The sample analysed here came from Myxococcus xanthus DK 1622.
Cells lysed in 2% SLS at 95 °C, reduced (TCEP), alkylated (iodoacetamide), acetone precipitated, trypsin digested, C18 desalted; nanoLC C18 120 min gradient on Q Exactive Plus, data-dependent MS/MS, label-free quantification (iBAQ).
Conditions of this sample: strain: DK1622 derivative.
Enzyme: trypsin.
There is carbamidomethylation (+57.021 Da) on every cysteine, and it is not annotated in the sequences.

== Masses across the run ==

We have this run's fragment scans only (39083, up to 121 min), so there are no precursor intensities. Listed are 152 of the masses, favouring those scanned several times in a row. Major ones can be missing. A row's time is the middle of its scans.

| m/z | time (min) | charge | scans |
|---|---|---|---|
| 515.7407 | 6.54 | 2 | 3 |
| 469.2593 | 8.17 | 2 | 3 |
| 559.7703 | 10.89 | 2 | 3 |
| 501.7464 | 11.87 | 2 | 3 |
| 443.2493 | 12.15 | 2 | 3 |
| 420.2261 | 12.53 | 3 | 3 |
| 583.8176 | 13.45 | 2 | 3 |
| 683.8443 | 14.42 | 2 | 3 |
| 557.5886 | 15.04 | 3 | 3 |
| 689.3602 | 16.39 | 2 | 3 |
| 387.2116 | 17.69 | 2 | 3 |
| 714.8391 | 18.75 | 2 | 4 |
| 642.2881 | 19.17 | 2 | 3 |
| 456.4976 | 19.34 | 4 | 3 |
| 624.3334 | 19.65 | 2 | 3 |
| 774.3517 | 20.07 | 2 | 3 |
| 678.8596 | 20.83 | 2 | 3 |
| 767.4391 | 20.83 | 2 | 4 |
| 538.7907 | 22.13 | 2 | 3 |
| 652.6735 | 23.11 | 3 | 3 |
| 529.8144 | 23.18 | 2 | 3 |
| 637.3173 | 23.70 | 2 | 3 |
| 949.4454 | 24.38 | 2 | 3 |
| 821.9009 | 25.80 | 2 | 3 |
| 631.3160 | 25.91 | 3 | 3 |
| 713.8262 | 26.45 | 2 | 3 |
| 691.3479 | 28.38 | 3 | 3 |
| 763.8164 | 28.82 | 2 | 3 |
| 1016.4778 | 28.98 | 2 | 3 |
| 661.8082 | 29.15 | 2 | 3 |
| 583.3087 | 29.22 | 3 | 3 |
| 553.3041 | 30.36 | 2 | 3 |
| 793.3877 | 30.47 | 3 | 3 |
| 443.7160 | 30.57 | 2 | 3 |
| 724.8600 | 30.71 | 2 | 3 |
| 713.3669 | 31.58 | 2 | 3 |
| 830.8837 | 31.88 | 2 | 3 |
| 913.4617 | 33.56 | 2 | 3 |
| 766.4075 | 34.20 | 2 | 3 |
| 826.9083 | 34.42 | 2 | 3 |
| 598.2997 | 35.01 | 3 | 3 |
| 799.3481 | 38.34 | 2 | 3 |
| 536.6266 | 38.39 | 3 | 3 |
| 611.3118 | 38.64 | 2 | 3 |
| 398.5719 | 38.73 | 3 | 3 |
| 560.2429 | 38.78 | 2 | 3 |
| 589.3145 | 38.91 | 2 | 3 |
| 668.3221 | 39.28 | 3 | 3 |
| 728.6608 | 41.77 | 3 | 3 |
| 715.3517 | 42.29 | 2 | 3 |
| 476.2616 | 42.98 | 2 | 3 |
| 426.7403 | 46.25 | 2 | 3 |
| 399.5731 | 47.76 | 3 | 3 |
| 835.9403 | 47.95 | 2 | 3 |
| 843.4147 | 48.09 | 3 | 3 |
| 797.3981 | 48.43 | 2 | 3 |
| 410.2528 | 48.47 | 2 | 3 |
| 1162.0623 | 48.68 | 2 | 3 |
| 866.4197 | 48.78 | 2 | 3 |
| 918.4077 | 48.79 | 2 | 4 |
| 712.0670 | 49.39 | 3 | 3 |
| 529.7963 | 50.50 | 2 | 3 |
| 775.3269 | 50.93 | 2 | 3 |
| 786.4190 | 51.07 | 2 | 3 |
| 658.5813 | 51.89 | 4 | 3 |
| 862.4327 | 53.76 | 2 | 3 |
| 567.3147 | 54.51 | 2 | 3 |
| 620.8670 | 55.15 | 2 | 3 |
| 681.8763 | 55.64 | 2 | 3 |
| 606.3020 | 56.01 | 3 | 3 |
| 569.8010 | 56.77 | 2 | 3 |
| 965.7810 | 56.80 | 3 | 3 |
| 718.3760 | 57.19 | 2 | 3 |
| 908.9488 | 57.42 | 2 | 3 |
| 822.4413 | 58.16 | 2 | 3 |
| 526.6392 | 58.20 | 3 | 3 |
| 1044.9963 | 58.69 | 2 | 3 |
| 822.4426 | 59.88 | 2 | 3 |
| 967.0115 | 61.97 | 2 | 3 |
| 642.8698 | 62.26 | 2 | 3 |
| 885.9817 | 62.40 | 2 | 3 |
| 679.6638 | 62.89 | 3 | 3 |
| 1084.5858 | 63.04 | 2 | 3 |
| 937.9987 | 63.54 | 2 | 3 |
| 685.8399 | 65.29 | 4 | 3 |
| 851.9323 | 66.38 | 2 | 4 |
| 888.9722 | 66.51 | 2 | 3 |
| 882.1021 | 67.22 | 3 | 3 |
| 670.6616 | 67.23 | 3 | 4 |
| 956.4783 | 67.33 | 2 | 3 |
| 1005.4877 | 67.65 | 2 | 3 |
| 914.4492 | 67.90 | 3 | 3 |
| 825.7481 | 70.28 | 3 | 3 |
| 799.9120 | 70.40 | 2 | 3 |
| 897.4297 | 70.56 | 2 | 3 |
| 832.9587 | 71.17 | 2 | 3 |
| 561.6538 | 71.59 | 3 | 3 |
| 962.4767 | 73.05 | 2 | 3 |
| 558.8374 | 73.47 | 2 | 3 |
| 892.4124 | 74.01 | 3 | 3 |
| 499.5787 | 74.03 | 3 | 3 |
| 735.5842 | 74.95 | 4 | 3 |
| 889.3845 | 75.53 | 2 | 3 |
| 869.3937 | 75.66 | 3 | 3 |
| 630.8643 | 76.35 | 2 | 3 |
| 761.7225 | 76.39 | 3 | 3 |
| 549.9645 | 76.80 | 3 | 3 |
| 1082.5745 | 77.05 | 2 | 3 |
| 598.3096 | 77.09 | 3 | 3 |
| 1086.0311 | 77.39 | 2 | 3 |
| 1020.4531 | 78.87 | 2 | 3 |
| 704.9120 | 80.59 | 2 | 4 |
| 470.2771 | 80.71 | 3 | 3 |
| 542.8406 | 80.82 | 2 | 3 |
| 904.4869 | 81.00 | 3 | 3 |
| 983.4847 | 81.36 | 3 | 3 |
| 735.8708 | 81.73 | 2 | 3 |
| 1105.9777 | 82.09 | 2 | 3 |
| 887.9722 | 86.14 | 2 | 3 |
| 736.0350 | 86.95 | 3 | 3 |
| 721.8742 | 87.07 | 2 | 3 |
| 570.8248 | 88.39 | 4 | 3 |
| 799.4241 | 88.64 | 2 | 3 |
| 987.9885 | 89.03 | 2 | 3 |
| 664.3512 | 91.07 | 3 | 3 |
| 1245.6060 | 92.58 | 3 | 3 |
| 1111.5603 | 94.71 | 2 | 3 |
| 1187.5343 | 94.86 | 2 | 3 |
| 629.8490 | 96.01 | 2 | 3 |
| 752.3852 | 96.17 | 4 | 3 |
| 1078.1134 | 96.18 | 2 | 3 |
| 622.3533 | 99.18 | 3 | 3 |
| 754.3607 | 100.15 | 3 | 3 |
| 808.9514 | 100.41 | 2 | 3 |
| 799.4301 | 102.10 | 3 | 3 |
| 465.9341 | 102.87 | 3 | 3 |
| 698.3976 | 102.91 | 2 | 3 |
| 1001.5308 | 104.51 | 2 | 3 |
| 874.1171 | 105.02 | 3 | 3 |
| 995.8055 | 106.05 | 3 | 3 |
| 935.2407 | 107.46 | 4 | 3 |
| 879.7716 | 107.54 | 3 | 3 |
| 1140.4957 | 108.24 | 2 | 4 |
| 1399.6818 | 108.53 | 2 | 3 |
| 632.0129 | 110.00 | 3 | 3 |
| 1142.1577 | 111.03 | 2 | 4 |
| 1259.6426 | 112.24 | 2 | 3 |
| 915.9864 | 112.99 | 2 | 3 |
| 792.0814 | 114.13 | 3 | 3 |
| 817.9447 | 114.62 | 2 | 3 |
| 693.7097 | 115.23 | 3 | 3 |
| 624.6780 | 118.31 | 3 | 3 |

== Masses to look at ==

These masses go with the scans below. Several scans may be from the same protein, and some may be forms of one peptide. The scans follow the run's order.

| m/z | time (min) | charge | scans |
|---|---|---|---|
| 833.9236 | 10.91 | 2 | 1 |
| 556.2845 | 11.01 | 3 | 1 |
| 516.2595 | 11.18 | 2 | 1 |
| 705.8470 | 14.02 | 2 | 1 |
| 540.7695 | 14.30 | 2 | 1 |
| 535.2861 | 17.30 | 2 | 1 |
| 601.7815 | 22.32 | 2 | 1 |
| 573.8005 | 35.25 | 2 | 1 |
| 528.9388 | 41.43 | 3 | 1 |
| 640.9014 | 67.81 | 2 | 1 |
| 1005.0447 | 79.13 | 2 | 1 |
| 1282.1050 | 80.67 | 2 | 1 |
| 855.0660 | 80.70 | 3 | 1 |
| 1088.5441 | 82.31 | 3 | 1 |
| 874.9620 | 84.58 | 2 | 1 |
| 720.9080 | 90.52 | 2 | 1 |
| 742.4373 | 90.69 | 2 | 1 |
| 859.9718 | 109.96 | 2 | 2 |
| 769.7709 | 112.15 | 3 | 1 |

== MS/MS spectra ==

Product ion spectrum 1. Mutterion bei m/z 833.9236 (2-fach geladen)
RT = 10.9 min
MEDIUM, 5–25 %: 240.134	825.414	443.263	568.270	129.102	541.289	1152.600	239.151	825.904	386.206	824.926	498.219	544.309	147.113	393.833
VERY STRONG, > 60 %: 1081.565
Sequences that fit: {"QKEEAPPSGAQTPAAGK": "90%"}
Fragment matches: 1081.57 = y12, 240.13 = b2-NH3, 825.41 = precursor-NH3 2+, 443.26 = y5, 568.27 = b5-H2O, 129.10 = y1-H2O, 541.29 = y12 2+, 1152.60 = y13, 239.15 = b2-H2O, 386.21 = b3, 824.93 = precursor-H2O 2+, 498.22 = b4-NH3, 544.31 = y6, 147.11 = y1

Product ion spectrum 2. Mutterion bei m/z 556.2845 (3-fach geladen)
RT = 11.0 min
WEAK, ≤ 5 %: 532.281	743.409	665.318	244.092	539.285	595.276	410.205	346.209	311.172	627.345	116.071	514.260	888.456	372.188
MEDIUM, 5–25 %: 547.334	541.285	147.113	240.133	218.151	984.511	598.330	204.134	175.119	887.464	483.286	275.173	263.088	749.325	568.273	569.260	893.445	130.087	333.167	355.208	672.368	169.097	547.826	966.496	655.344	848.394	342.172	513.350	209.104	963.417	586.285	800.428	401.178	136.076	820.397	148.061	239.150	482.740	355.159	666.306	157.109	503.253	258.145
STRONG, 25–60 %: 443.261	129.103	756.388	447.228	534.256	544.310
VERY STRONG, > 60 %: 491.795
Same neutral mass as scan 1, in a different charge state and at about the same time. Recurring here: scan 1's y1, y5, y6 and y12 2+.
Sequences that fit: {"QKEEAPPSGAQTPAAGK": "99%"}
Fragment matches: 443.26 = y5, 129.10 = y1-H2O, 544.31 = y6, 541.29 = y12 2+, 147.11 = y1, 240.13 = b2-NH3, 984.51 = y11, 204.13 = y2, 887.46 = y10, 275.17 = y3, 568.27 = b5-H2O, 569.26 = b5-NH3, 130.09 = y1-NH3, 333.17 = b6-H2O 2+, 672.37 = y7, 966.50 = y11-H2O, 655.34 = y7-NH3, 342.17 = b6 2+, 586.29 = b5, 800.43 = y9, 239.15 = b2-H2O, 666.31 = b6-NH3, 258.15 = y3-NH3, 532.28 = y12-H2O 2+, 743.41 = y8, 410.21 = int. PPSGA, 346.21 = y4

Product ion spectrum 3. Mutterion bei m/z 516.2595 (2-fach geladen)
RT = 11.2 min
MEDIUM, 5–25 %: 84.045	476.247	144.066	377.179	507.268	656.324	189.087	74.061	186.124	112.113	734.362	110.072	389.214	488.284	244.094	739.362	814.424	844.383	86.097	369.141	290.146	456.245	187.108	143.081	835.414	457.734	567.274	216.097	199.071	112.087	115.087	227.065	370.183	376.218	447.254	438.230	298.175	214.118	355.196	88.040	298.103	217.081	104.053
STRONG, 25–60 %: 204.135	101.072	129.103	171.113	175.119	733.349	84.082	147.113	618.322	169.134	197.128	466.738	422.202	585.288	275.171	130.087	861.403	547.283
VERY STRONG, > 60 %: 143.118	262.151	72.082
Sequences that fit: {"AVQDAAVDSR": "99%"}
Fragment matches: 143.12 = a2, 262.15 = y2, 72.08 = V immonium, 101.07 = Q immonium, 171.11 = b2, 175.12 = y1, 733.35 = y7, 618.32 = y6, 422.20 = y8-H2O 2+, 861.40 = y8, 547.28 = y5, 84.05 = Q-NH3 immonium, 476.25 = y4, 377.18 = y3, 844.38 = y8-NH3, 112.09 = R-NH3 immonium, 88.04 = D immonium

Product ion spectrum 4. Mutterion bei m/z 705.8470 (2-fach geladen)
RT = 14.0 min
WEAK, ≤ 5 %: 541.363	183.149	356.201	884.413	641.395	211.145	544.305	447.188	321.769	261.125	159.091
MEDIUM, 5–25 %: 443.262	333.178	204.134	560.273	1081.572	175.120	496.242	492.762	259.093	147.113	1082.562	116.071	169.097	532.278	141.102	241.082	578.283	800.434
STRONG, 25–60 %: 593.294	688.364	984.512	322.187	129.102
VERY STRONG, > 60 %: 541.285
Against scan 2, the neutral mass is about 256.15 Da lighter. The peaks in common include scan 2's y1, y2, y5, y6, y9, y11 and y12 2+.
Sequences that fit: {"EEAPPSGAQTPAAGK": "99%"}
Fragment matches: 541.29 = y12 2+, 984.51 = y11, 129.10 = y1-H2O, 443.26 = y5, 204.13 = y2, 1081.57 = y12, 492.76 = y11 2+, 259.09 = b2, 147.11 = y1, 169.10 = int. AP, 532.28 = y12-H2O 2+, 141.10 = int. AP-CO, 241.08 = b2-H2O, 800.43 = y9, 544.31 = y6

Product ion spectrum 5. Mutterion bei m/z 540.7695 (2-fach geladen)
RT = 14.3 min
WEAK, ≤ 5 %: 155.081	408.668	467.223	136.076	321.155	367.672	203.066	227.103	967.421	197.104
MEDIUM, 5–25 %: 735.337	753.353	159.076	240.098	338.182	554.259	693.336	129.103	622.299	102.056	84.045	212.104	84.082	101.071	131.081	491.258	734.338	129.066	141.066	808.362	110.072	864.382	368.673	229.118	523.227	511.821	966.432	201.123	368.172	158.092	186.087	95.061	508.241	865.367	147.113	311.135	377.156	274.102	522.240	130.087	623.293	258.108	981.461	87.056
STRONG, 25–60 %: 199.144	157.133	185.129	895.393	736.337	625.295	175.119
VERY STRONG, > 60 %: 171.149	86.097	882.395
Sequences that fit: {"VVEQASEYR": "99%"}
Fragment matches: 171.15 = a2, 882.40 = y7, 199.14 = b2, 625.30 = y5, 175.12 = y1, 735.34 = y6-H2O, 753.35 = y6, 159.08 = int. AS, 240.10 = int. EQ-H2O, 338.18 = y2, 554.26 = y4, 102.06 = E immonium, 84.05 = E-H2O immonium, 101.07 = Q immonium, 131.08 = int. AS-CO, 141.07 = int. AS-H2O, 864.38 = y7-H2O, 229.12 = int. VE, 201.12 = int. VE-CO, 368.17 = y6-H2O 2+, 158.09 = y1-NH3, 865.37 = y7-NH3, 258.11 = int. EQ, 981.46 = y8, 467.22 = y3, 136.08 = Y immonium, 321.16 = y2-NH3

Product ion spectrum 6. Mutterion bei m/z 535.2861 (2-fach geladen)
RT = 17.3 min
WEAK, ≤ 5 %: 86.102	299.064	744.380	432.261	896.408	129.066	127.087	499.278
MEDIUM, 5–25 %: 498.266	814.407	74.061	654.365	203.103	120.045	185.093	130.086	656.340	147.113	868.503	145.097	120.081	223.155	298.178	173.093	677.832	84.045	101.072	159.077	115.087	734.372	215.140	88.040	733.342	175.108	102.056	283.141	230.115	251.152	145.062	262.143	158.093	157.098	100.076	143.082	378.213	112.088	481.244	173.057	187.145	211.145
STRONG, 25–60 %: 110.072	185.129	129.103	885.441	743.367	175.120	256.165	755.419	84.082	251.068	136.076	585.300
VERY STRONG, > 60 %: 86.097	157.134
Sequences that fit: {"AIAASASPPER": "99%"}
Fragment matches: 86.10 = L/I immonium, 157.13 = a2, 185.13 = b2, 885.44 = y9, 743.37 = y7, 175.12 = y1, 256.17 = b3, 585.30 = y5, 498.27 = y4, 814.41 = y8, 185.09 = int. SP, 656.34 = y6, 84.05 = E-H2O immonium, 159.08 = int. AS, 115.09 = int. AA-CO, 102.06 = E immonium, 230.12 = int. AAS, 158.09 = y1-NH3, 157.10 = int. SP-CO, 143.08 = int. AA, 112.09 = R-NH3 immonium, 481.24 = y4-NH3

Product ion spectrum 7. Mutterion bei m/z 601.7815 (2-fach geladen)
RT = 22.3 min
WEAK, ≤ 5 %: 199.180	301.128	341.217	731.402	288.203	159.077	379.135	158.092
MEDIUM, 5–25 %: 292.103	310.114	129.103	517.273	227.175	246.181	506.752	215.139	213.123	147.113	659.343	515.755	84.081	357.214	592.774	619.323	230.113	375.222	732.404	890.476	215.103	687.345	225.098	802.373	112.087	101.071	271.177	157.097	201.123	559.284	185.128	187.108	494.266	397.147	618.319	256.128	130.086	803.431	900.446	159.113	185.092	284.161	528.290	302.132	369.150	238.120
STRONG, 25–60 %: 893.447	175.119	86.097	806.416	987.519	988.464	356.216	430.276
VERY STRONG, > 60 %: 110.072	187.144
Sequences that fit: {"GDHSFNDAALR": "99%"}
Fragment matches: 110.07 = H immonium, 893.45 = y8, 175.12 = y1, 86.10 = L/I immonium, 806.42 = y7, 430.28 = y4, 292.10 = b3-H2O, 310.11 = b3, 506.75 = y9-H2O 2+, 659.34 = y6, 515.76 = y9 2+, 592.77 = precursor-H2O 2+, 225.10 = int. HS, 112.09 = R-NH3 immonium, 271.18 = y2-NH3, 185.13 = int. AL, 397.15 = b4, 369.15 = a4, 288.20 = y2, 379.14 = b4-H2O, 158.09 = y1-NH3

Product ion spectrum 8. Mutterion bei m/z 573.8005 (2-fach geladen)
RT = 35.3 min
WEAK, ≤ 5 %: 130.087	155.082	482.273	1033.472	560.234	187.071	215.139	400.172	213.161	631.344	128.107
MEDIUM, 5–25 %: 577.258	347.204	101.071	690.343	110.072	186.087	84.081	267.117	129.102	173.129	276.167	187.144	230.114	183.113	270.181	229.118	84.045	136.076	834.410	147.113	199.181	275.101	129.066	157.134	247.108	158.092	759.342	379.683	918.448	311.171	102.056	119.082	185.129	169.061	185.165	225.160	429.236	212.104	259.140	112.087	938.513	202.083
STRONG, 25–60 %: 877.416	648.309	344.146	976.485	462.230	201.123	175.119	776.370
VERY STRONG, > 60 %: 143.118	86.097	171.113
Sequences that fit: {"AVVTQWDATR": "99%"}
Fragment matches: 143.12 = a2, 171.11 = b2, 877.42 = y7, 648.31 = y5, 976.49 = y8, 462.23 = y4, 201.12 = int. VT, 175.12 = y1, 776.37 = y6, 347.20 = y3, 101.07 = Q immonium, 173.13 = int. VT-CO, 276.17 = y2, 230.11 = int. TQ, 183.11 = int. VT-H2O, 270.18 = b3, 84.05 = Q-NH3 immonium, 158.09 = y1-NH3, 759.34 = y6-NH3, 379.68 = y6-H2O 2+, 212.10 = int. TQ-H2O, 259.14 = y2-NH3, 112.09 = R-NH3 immonium, 187.07 = int. DA

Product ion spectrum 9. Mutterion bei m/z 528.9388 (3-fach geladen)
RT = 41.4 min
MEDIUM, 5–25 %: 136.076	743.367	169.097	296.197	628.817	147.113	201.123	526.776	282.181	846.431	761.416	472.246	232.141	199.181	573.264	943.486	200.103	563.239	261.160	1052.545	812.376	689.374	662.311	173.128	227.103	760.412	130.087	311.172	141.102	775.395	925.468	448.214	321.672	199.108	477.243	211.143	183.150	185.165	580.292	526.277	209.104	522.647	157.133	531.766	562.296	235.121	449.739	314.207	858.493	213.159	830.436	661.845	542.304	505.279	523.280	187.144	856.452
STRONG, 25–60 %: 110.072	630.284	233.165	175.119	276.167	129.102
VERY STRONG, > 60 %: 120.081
Sequences that fit: {"QSLPPHLSSDAASFK": "99%"}
Fragment matches: 120.08 = F immonium, 110.07 = H immonium, 129.10 = y1-H2O, 628.82 = y12 2+, 147.11 = y1, 812.38 = y8, 130.09 = y1-NH3, 311.17 = b3-H2O, 925.47 = y9, 321.67 = b6-H2O 2+, 580.29 = y11 2+, 531.77 = b10 2+, 505.28 = b5-H2O

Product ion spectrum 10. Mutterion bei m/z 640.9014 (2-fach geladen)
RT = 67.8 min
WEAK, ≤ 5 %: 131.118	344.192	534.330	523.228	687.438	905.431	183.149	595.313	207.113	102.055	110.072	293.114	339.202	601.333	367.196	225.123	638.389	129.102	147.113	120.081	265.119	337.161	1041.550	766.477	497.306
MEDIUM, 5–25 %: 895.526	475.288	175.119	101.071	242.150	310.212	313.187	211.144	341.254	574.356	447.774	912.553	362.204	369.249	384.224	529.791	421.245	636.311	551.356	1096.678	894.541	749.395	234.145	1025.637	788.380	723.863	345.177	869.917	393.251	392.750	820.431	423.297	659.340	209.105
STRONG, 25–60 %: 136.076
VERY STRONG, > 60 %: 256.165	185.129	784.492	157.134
Sequences that fit: {"ALAIQPIVLQSK": "99%"}
Fragment matches: 256.17 = b3, 185.13 = b2, 784.49 = y7, 157.13 = a2, 895.53 = y8-NH3, 475.29 = y4, 101.07 = Q immonium, 242.15 = int. IQ, 310.21 = int. PIV, 313.19 = int. AIQ, 211.14 = int. PI, 341.25 = a4, 574.36 = y5, 447.77 = y8-H2O 2+, 912.55 = y8, 362.20 = y3, 369.25 = b4, 551.36 = int. PIVLQ, 1096.68 = y10, 894.54 = y8-H2O, 234.15 = y2, 1025.64 = y9, 345.18 = y3-NH3, 392.75 = y7 2+, 423.30 = int. PIVL, 344.19 = y3-H2O, 687.44 = y6, 183.15 = int. PI-CO, 339.20 = int. IQP, 638.39 = int. PIVLQS, 129.10 = y1-H2O, 147.11 = y1, 766.48 = y7-H2O, 497.31 = b5
Probably co-isolated: AHQGELLAYEEQMPGRFPTLDR (4+), giving 175.12 = y1, 209.11 = b2, 337.16 = b3, 523.23 = b5, 601.33 = y5, 636.31 = b6, 749.40 = b7, 820.43 = b8

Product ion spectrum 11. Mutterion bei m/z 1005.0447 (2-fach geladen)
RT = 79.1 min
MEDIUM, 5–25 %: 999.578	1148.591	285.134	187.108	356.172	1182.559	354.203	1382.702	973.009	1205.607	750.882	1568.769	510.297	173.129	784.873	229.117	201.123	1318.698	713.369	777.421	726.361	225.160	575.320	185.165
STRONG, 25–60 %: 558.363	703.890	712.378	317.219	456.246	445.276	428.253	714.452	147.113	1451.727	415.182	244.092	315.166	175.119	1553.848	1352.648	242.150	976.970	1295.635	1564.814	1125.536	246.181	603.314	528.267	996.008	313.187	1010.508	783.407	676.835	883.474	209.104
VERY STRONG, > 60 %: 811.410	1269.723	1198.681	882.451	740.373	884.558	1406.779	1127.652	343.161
Sequences that fit: {"GADVLFHAAGADGIGVIQAVK": "99%"}
Fragment matches: 811.41 = b8, 1269.72 = y14, 1198.68 = y13, 882.45 = b9, 740.37 = b7, 884.56 = y9, 1406.78 = y15, 1127.65 = y12, 343.16 = b4, 558.36 = y5, 703.89 = y15 2+, 712.38 = a7, 317.22 = y3, 456.25 = b5, 445.28 = y4, 428.25 = y4-NH3, 714.45 = y7, 147.11 = y1, 1451.73 = b16, 244.09 = b3, 315.17 = a4, 1553.85 = y16, 1352.65 = b15, 242.15 = int. IQ, 1295.64 = b14, 1564.81 = b17, 1125.54 = b12, 246.18 = y2, 603.31 = b6, 313.19 = int. IQA, 1010.51 = b11, 676.84 = b15 2+, 209.10 = int. HA, 999.58 = y10, 285.13 = int. FH, 356.17 = int. FHA, 1182.56 = b13, 777.42 = y16 2+, 726.36 = b16 2+, 575.32 = a6

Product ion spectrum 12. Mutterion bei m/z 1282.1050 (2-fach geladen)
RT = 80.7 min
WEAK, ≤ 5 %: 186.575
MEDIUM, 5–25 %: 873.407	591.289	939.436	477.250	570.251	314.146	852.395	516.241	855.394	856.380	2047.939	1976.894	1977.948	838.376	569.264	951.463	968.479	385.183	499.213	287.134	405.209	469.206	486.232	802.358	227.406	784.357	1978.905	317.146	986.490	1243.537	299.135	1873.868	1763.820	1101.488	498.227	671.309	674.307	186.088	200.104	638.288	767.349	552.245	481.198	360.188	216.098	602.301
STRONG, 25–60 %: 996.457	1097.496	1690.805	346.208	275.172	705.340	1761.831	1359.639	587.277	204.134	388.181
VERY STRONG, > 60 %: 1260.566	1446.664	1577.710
Sequences that fit: {"TTNAQASQALMSVYTGSFNNMAAGK": "99%"}
Fragment matches: 1260.57 = y12, 1446.66 = y14, 1577.71 = y15, 996.46 = y10, 1097.50 = y11, 1690.81 = y16, 346.21 = y4, 275.17 = y3, 705.34 = y7, 1761.83 = y17, 1359.64 = y13, 587.28 = b6, 204.13 = y2, 388.18 = b4, 873.41 = b9, 591.29 = y6, 939.44 = y9, 477.25 = y5, 570.25 = b6-NH3, 314.15 = int. NAQ, 852.40 = y8, 516.24 = b5, 855.39 = b9-H2O, 856.38 = b9-NH3, 2047.94 = y20, 1976.89 = y19, 569.26 = b6-H2O, 968.48 = b10-H2O, 385.18 = int. NAQA, 499.21 = b5-NH3, 287.13 = int. TNA, 802.36 = b8, 784.36 = b8-H2O, 317.15 = b3, 986.49 = b10, 1243.54 = y12-NH3, 299.14 = b3-H2O, 498.23 = b5-H2O, 671.31 = y13-H2O 2+, 674.31 = b7, 186.09 = int. NA, 200.10 = int. AQ, 360.19 = a4, 216.10 = int. TN

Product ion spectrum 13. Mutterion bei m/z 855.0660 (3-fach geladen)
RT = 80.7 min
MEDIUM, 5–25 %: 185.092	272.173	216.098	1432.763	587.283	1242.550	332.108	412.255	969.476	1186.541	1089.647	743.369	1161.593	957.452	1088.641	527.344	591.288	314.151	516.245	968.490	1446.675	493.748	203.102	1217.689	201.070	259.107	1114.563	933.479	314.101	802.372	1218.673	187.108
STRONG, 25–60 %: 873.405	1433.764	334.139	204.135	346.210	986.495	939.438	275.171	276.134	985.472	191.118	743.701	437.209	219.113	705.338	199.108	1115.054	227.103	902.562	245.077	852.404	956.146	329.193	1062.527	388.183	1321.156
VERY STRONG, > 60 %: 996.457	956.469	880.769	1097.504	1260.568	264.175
Same neutral mass as scan 12, at another charge and at about the same time. The peaks in common include scan 12's y6, y7, y8, y9, y10, y11, y12 and y14.
Sequences that fit: {"TTNAQASQALMSVYTGSFNNMAAGK": "99%"}
Fragment matches: 996.46 = y10, 1097.50 = y11, 1260.57 = y12, 873.41 = b9, 204.14 = y2, 346.21 = y4, 986.50 = b10, 939.44 = y9, 275.17 = y3, 705.34 = y7, 852.40 = y8, 388.18 = b4, 185.09 = b2-H2O, 216.10 = int. TN, 587.28 = b6, 1242.55 = y12-H2O, 969.48 = b10-NH3, 1186.54 = b12-H2O, 591.29 = y6, 516.25 = b5, 968.49 = b10-H2O, 1446.68 = y14, 203.10 = b2, 802.37 = b8, 187.11 = y2-NH3

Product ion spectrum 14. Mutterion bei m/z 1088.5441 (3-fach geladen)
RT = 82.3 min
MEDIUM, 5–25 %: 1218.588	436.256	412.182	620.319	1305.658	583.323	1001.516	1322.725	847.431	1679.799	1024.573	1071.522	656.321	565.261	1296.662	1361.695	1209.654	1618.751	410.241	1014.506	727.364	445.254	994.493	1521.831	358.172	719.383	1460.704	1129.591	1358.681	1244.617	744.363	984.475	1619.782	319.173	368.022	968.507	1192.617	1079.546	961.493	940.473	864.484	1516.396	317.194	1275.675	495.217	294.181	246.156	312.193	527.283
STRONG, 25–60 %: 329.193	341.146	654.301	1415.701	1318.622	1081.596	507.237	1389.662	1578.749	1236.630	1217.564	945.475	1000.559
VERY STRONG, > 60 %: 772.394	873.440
Sequences that fit: {"ELPAGDAPPLQFPLAQGTAATESQTPTEQAAR": "90%"}
Fragment matches: 772.39 = y7, 873.44 = y8, 341.15 = int. PAGD, 654.30 = b7, 1318.62 = y12, 1389.66 = y13, 1236.63 = b12, 1217.56 = y11, 436.26 = int. PPLQ, 412.18 = int. PAGDA, 1305.66 = y25 2+, 583.32 = int. PPLQF, 1001.52 = y9, 1071.52 = y10-NH3, 565.26 = b6-H2O, 1296.66 = y25-H2O 2+, 1618.75 = y16, 410.24 = int. PLAQ, 1014.51 = y20 2+, 445.25 = y4, 358.17 = int. AQGT, 1460.70 = y14, 984.48 = y9-NH3, 961.49 = b10, 317.19 = y3, 246.16 = y2, 312.19 = a3

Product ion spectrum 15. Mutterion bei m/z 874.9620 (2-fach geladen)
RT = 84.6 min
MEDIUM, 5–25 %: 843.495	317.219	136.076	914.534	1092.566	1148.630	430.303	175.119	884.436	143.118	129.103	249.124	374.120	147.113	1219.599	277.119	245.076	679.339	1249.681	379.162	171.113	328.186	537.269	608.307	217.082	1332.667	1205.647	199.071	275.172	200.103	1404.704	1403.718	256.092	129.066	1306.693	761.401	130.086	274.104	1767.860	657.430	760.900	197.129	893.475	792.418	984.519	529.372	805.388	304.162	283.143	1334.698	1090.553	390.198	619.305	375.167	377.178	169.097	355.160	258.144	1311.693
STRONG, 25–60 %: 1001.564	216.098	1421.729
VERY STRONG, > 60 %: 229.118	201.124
Sequences that fit: {"DLVDGTFSAGEQVLGLK": "99%"}
Fragment matches: 229.12 = b2, 201.12 = a2, 1001.56 = y10, 216.10 = int. SAG, 1421.73 = y14, 843.50 = y8, 317.22 = y3, 914.53 = y9, 1148.63 = y11, 430.30 = y4, 143.12 = int. LG-CO, 129.10 = y1-H2O, 249.12 = int. TF, 147.11 = y1, 1249.68 = y12, 171.11 = int. LG, 328.19 = b3, 1404.70 = y14-NH3, 1403.72 = y14-H2O, 256.09 = int. DGT-H2O, 129.07 = int. AG, 1306.69 = y13, 761.40 = y15 2+ M+1, 130.09 = y1-NH3, 274.10 = int. DGT, 657.43 = y6, 760.90 = y15 2+, 529.37 = y5

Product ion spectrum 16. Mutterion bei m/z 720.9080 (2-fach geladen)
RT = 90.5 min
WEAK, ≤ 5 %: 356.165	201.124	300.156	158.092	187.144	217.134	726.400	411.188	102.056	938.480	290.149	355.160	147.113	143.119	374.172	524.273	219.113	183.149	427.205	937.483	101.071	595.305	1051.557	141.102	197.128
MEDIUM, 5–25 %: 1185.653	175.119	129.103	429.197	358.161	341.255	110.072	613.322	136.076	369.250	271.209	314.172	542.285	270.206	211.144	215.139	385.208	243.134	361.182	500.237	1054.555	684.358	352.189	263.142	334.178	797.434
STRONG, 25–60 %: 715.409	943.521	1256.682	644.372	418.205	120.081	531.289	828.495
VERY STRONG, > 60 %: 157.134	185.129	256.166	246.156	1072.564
Sequences that fit: {"AIAIEDLALLGDAR": "99%"}
Fragment matches: 157.13 = a2, 185.13 = b2, 256.17 = b3, 246.16 = y2, 1072.56 = y10, 715.41 = y7, 943.52 = y9, 1256.68 = y12, 644.37 = y6, 418.21 = y4, 531.29 = y5, 828.50 = y8, 1185.65 = y11, 175.12 = y1, 429.20 = int. AIED, 358.16 = int. IED, 341.26 = a4, 613.32 = b6, 369.25 = b4, 314.17 = int. AIE, 215.14 = int. IE-CO, 243.13 = int. IE, 361.18 = y3, 1054.56 = y10-H2O, 797.43 = b8, 300.16 = int. DLA, 158.09 = y1-NH3, 726.40 = b7, 102.06 = E immonium, 595.31 = b6-H2O

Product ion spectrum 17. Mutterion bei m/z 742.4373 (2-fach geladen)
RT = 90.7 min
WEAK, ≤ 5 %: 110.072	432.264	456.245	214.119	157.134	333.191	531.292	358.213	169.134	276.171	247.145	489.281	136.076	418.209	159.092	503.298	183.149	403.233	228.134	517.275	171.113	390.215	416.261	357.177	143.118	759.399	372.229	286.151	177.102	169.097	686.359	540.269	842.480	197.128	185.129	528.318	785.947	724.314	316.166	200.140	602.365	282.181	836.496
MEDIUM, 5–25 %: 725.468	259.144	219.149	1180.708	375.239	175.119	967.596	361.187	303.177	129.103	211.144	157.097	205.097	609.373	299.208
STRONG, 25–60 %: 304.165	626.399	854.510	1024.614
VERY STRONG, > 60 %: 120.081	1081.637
Sequences that fit: {"VGFVGGIEVPLIQR": "99%"}
Fragment matches: 120.08 = F immonium, 1081.64 = y10, 304.17 = b3, 626.40 = y5, 854.51 = y7, 1024.61 = y9, 725.47 = y6, 219.15 = int. FV-CO, 1180.71 = y11, 375.24 = a4, 175.12 = y1, 967.60 = y8, 361.19 = int. GFVG, 303.18 = y2, 129.10 = a2, 211.14 = int. PL, 157.10 = b2, 205.10 = int. GF, 609.37 = y5-NH3, 214.12 = int. VGG, 169.13 = int. VP-CO, 276.17 = a3, 247.15 = int. FV, 489.28 = a6, 183.15 = int. PL-CO, 403.23 = b4, 228.13 = int. GGI, 517.28 = b6, 171.11 = int. GI, 416.26 = y3, 357.18 = int. GGIE, 143.12 = int. GI-CO, 759.40 = b8, 177.10 = int. GF-CO, 197.13 = int. VP, 836.50 = y7-H2O

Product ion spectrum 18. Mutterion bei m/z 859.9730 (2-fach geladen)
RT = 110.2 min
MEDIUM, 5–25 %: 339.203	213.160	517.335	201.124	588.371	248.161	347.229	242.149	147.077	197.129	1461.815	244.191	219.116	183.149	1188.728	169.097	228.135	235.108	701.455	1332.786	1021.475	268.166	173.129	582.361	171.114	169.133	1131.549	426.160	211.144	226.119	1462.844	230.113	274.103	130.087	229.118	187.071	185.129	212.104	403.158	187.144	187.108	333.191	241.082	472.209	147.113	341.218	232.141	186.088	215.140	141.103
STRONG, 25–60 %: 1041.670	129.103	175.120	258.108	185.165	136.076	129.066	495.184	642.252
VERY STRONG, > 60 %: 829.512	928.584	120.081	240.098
Sequences that fit: {"EQEGSFLVGALAGLVTK": "99%"}
Fragment matches: 829.51 = y9, 928.58 = y10, 120.08 = F immonium, 240.10 = b2-H2O, 1041.67 = y11, 129.10 = y1-H2O, 258.11 = b2, 185.17 = int. LV-CO, 129.07 = int. GA, 213.16 = int. LV, 517.34 = y5, 201.12 = int. VT, 588.37 = y6, 248.16 = y2, 347.23 = y3, 242.15 = int. GAL, 1461.82 = y15, 1188.73 = y12, 228.14 = int. VGA, 235.11 = int. SF, 701.46 = y7, 1332.79 = y14, 173.13 = int. VT-CO, 171.11 = int. GL, 426.16 = b4-H2O, 230.11 = a2, 274.10 = int. EGS, 130.09 = y1-NH3, 187.07 = int. EG, 185.13 = int. AL, 241.08 = b2-NH3, 147.11 = y1, 341.22 = int. LVGA

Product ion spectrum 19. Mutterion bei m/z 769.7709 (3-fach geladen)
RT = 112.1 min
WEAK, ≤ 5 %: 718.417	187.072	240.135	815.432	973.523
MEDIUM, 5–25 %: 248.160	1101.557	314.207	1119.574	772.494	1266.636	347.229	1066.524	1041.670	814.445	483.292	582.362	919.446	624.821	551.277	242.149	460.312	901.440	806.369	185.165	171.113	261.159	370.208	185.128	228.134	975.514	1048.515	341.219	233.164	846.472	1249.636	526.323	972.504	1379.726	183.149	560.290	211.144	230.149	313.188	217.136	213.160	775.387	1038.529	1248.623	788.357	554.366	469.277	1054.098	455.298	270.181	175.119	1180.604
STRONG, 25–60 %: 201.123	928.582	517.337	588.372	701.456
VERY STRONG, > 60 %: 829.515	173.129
Relative to scan 18, the neutral mass is about 588.36 Da heavier. Shared peaks include that scan's y2, y3, y5, y6, y7, y9, y10 and y11. Moved by the same mass: scan 18's b2 to 846.47 (b7 here).
Sequences that fit: {"TVLFKEQEGSFLVGALAGLVTK": "99%"}
Fragment matches: 829.52 = y9, 173.13 = a2, 201.12 = b2, 928.58 = y10, 517.34 = y5, 588.37 = y6, 701.46 = y7, 248.16 = y2, 1101.56 = b10-H2O, 314.21 = b3, 1119.57 = b10, 772.49 = y8, 1266.64 = b11, 347.23 = y3, 1041.67 = y11, 624.82 = b11-H2O 2+, 551.28 = b10-H2O 2+, 242.15 = int. GAL, 460.31 = y4, 185.17 = int. VL-CO, 171.11 = int. GL, 261.16 = int. LF, 185.13 = int. AL, 228.13 = int. VGA, 975.51 = b8, 341.22 = int. LVGA, 233.16 = int. LF-CO, 846.47 = b7, 1249.64 = b11-H2O M+1, 1379.73 = b12, 560.29 = b10 2+, 230.15 = y2-H2O, 313.19 = int. GALA, 213.16 = int. VL, 1248.62 = b11-H2O, 1054.10 = y20 2+, 270.18 = int. LVG, 718.42 = b6, 187.07 = int. EG

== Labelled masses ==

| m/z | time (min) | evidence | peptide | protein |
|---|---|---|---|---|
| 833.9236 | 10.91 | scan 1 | QKEEAPPSGAQTPAAGK | Lipoprotein, BMP family (Q1D0H4) |
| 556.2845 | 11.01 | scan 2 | QKEEAPPSGAQTPAAGK | Lipoprotein, BMP family (Q1D0H4) |
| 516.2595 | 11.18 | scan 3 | AVQDAAVDSR | FruC protein (Q1D7Q7) |
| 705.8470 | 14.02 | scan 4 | EEAPPSGAQTPAAGK | Lipoprotein, BMP family (Q1D0H4) |
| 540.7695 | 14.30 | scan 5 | VVEQASEYR | Amidase family protein (Q1D2X4) |
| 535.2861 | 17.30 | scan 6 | AIAASASPPER | Amidase family protein (Q1D2X4) |
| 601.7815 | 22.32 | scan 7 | GDHSFNDAALR | Lipoprotein, BMP family (Q1D0H4) |
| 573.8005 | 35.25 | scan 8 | AVVTQWDATR | FruC protein (Q1D7Q7) |
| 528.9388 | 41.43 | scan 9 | QSLPPHLSSDAASFK | Lipoprotein, BMP family (Q1D0H4) |
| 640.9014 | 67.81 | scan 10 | ALAIQPIVLQSK | Lipoprotein, BMP family (Q1D0H4) |
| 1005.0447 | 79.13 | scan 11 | GADVLFHAAGADGIGVIQAVK | Lipoprotein, BMP family (Q1D0H4) |
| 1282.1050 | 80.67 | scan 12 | TTNAQASQALMSVYTGSFNNMAAGK | Lipoprotein, BMP family (Q1D0H4) |
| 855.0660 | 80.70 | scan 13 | TTNAQASQALMSVYTGSFNNMAAGK | Lipoprotein, BMP family (Q1D0H4) |
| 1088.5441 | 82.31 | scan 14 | ELPAGDAPPLQFPLAQGTAATESQTPTEQAAR | Amidase family protein (Q1D2X4) |
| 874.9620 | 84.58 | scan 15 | DLVDGTFSAGEQVLGLK | Lipoprotein, BMP family (Q1D0H4) |
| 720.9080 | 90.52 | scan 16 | AIAIEDLALLGDAR | FruC protein (Q1D7Q7) |
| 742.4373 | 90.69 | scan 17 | VGFVGGIEVPLIQR | Lipoprotein, BMP family (Q1D0H4) |
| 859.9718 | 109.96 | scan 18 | EQEGSFLVGALAGLVTK | Lipoprotein, BMP family (Q1D0H4) |
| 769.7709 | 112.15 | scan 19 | TVLFKEQEGSFLVGALAGLVTK | Lipoprotein, BMP family (Q1D0H4) |

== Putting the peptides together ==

- Scans 1, 2, 4, 7, 9, 10, 11, 12, 13, 15, 17, 18 and 19: 11 peptides of Lipoprotein, BMP family (MXAN_5711, Q1D0H4). These scans cover residues 20-36, 54-64, 90-116, 181-202, 206-219, 230-254, 264-284 and 328-344 of its 396 residues.
- Scans 3, 8 and 16: 3 peptides of FruC protein (MXAN_3113, Q1D7Q7). These scans cover residues 31-44, 112-121 and 132-141 of its 142 residues.
- Scans 5, 6 and 14: 3 peptides of Amidase family protein (MXAN_4838, Q1D2X4). These scans cover residues 48-90 and 539-547 of its 557 residues.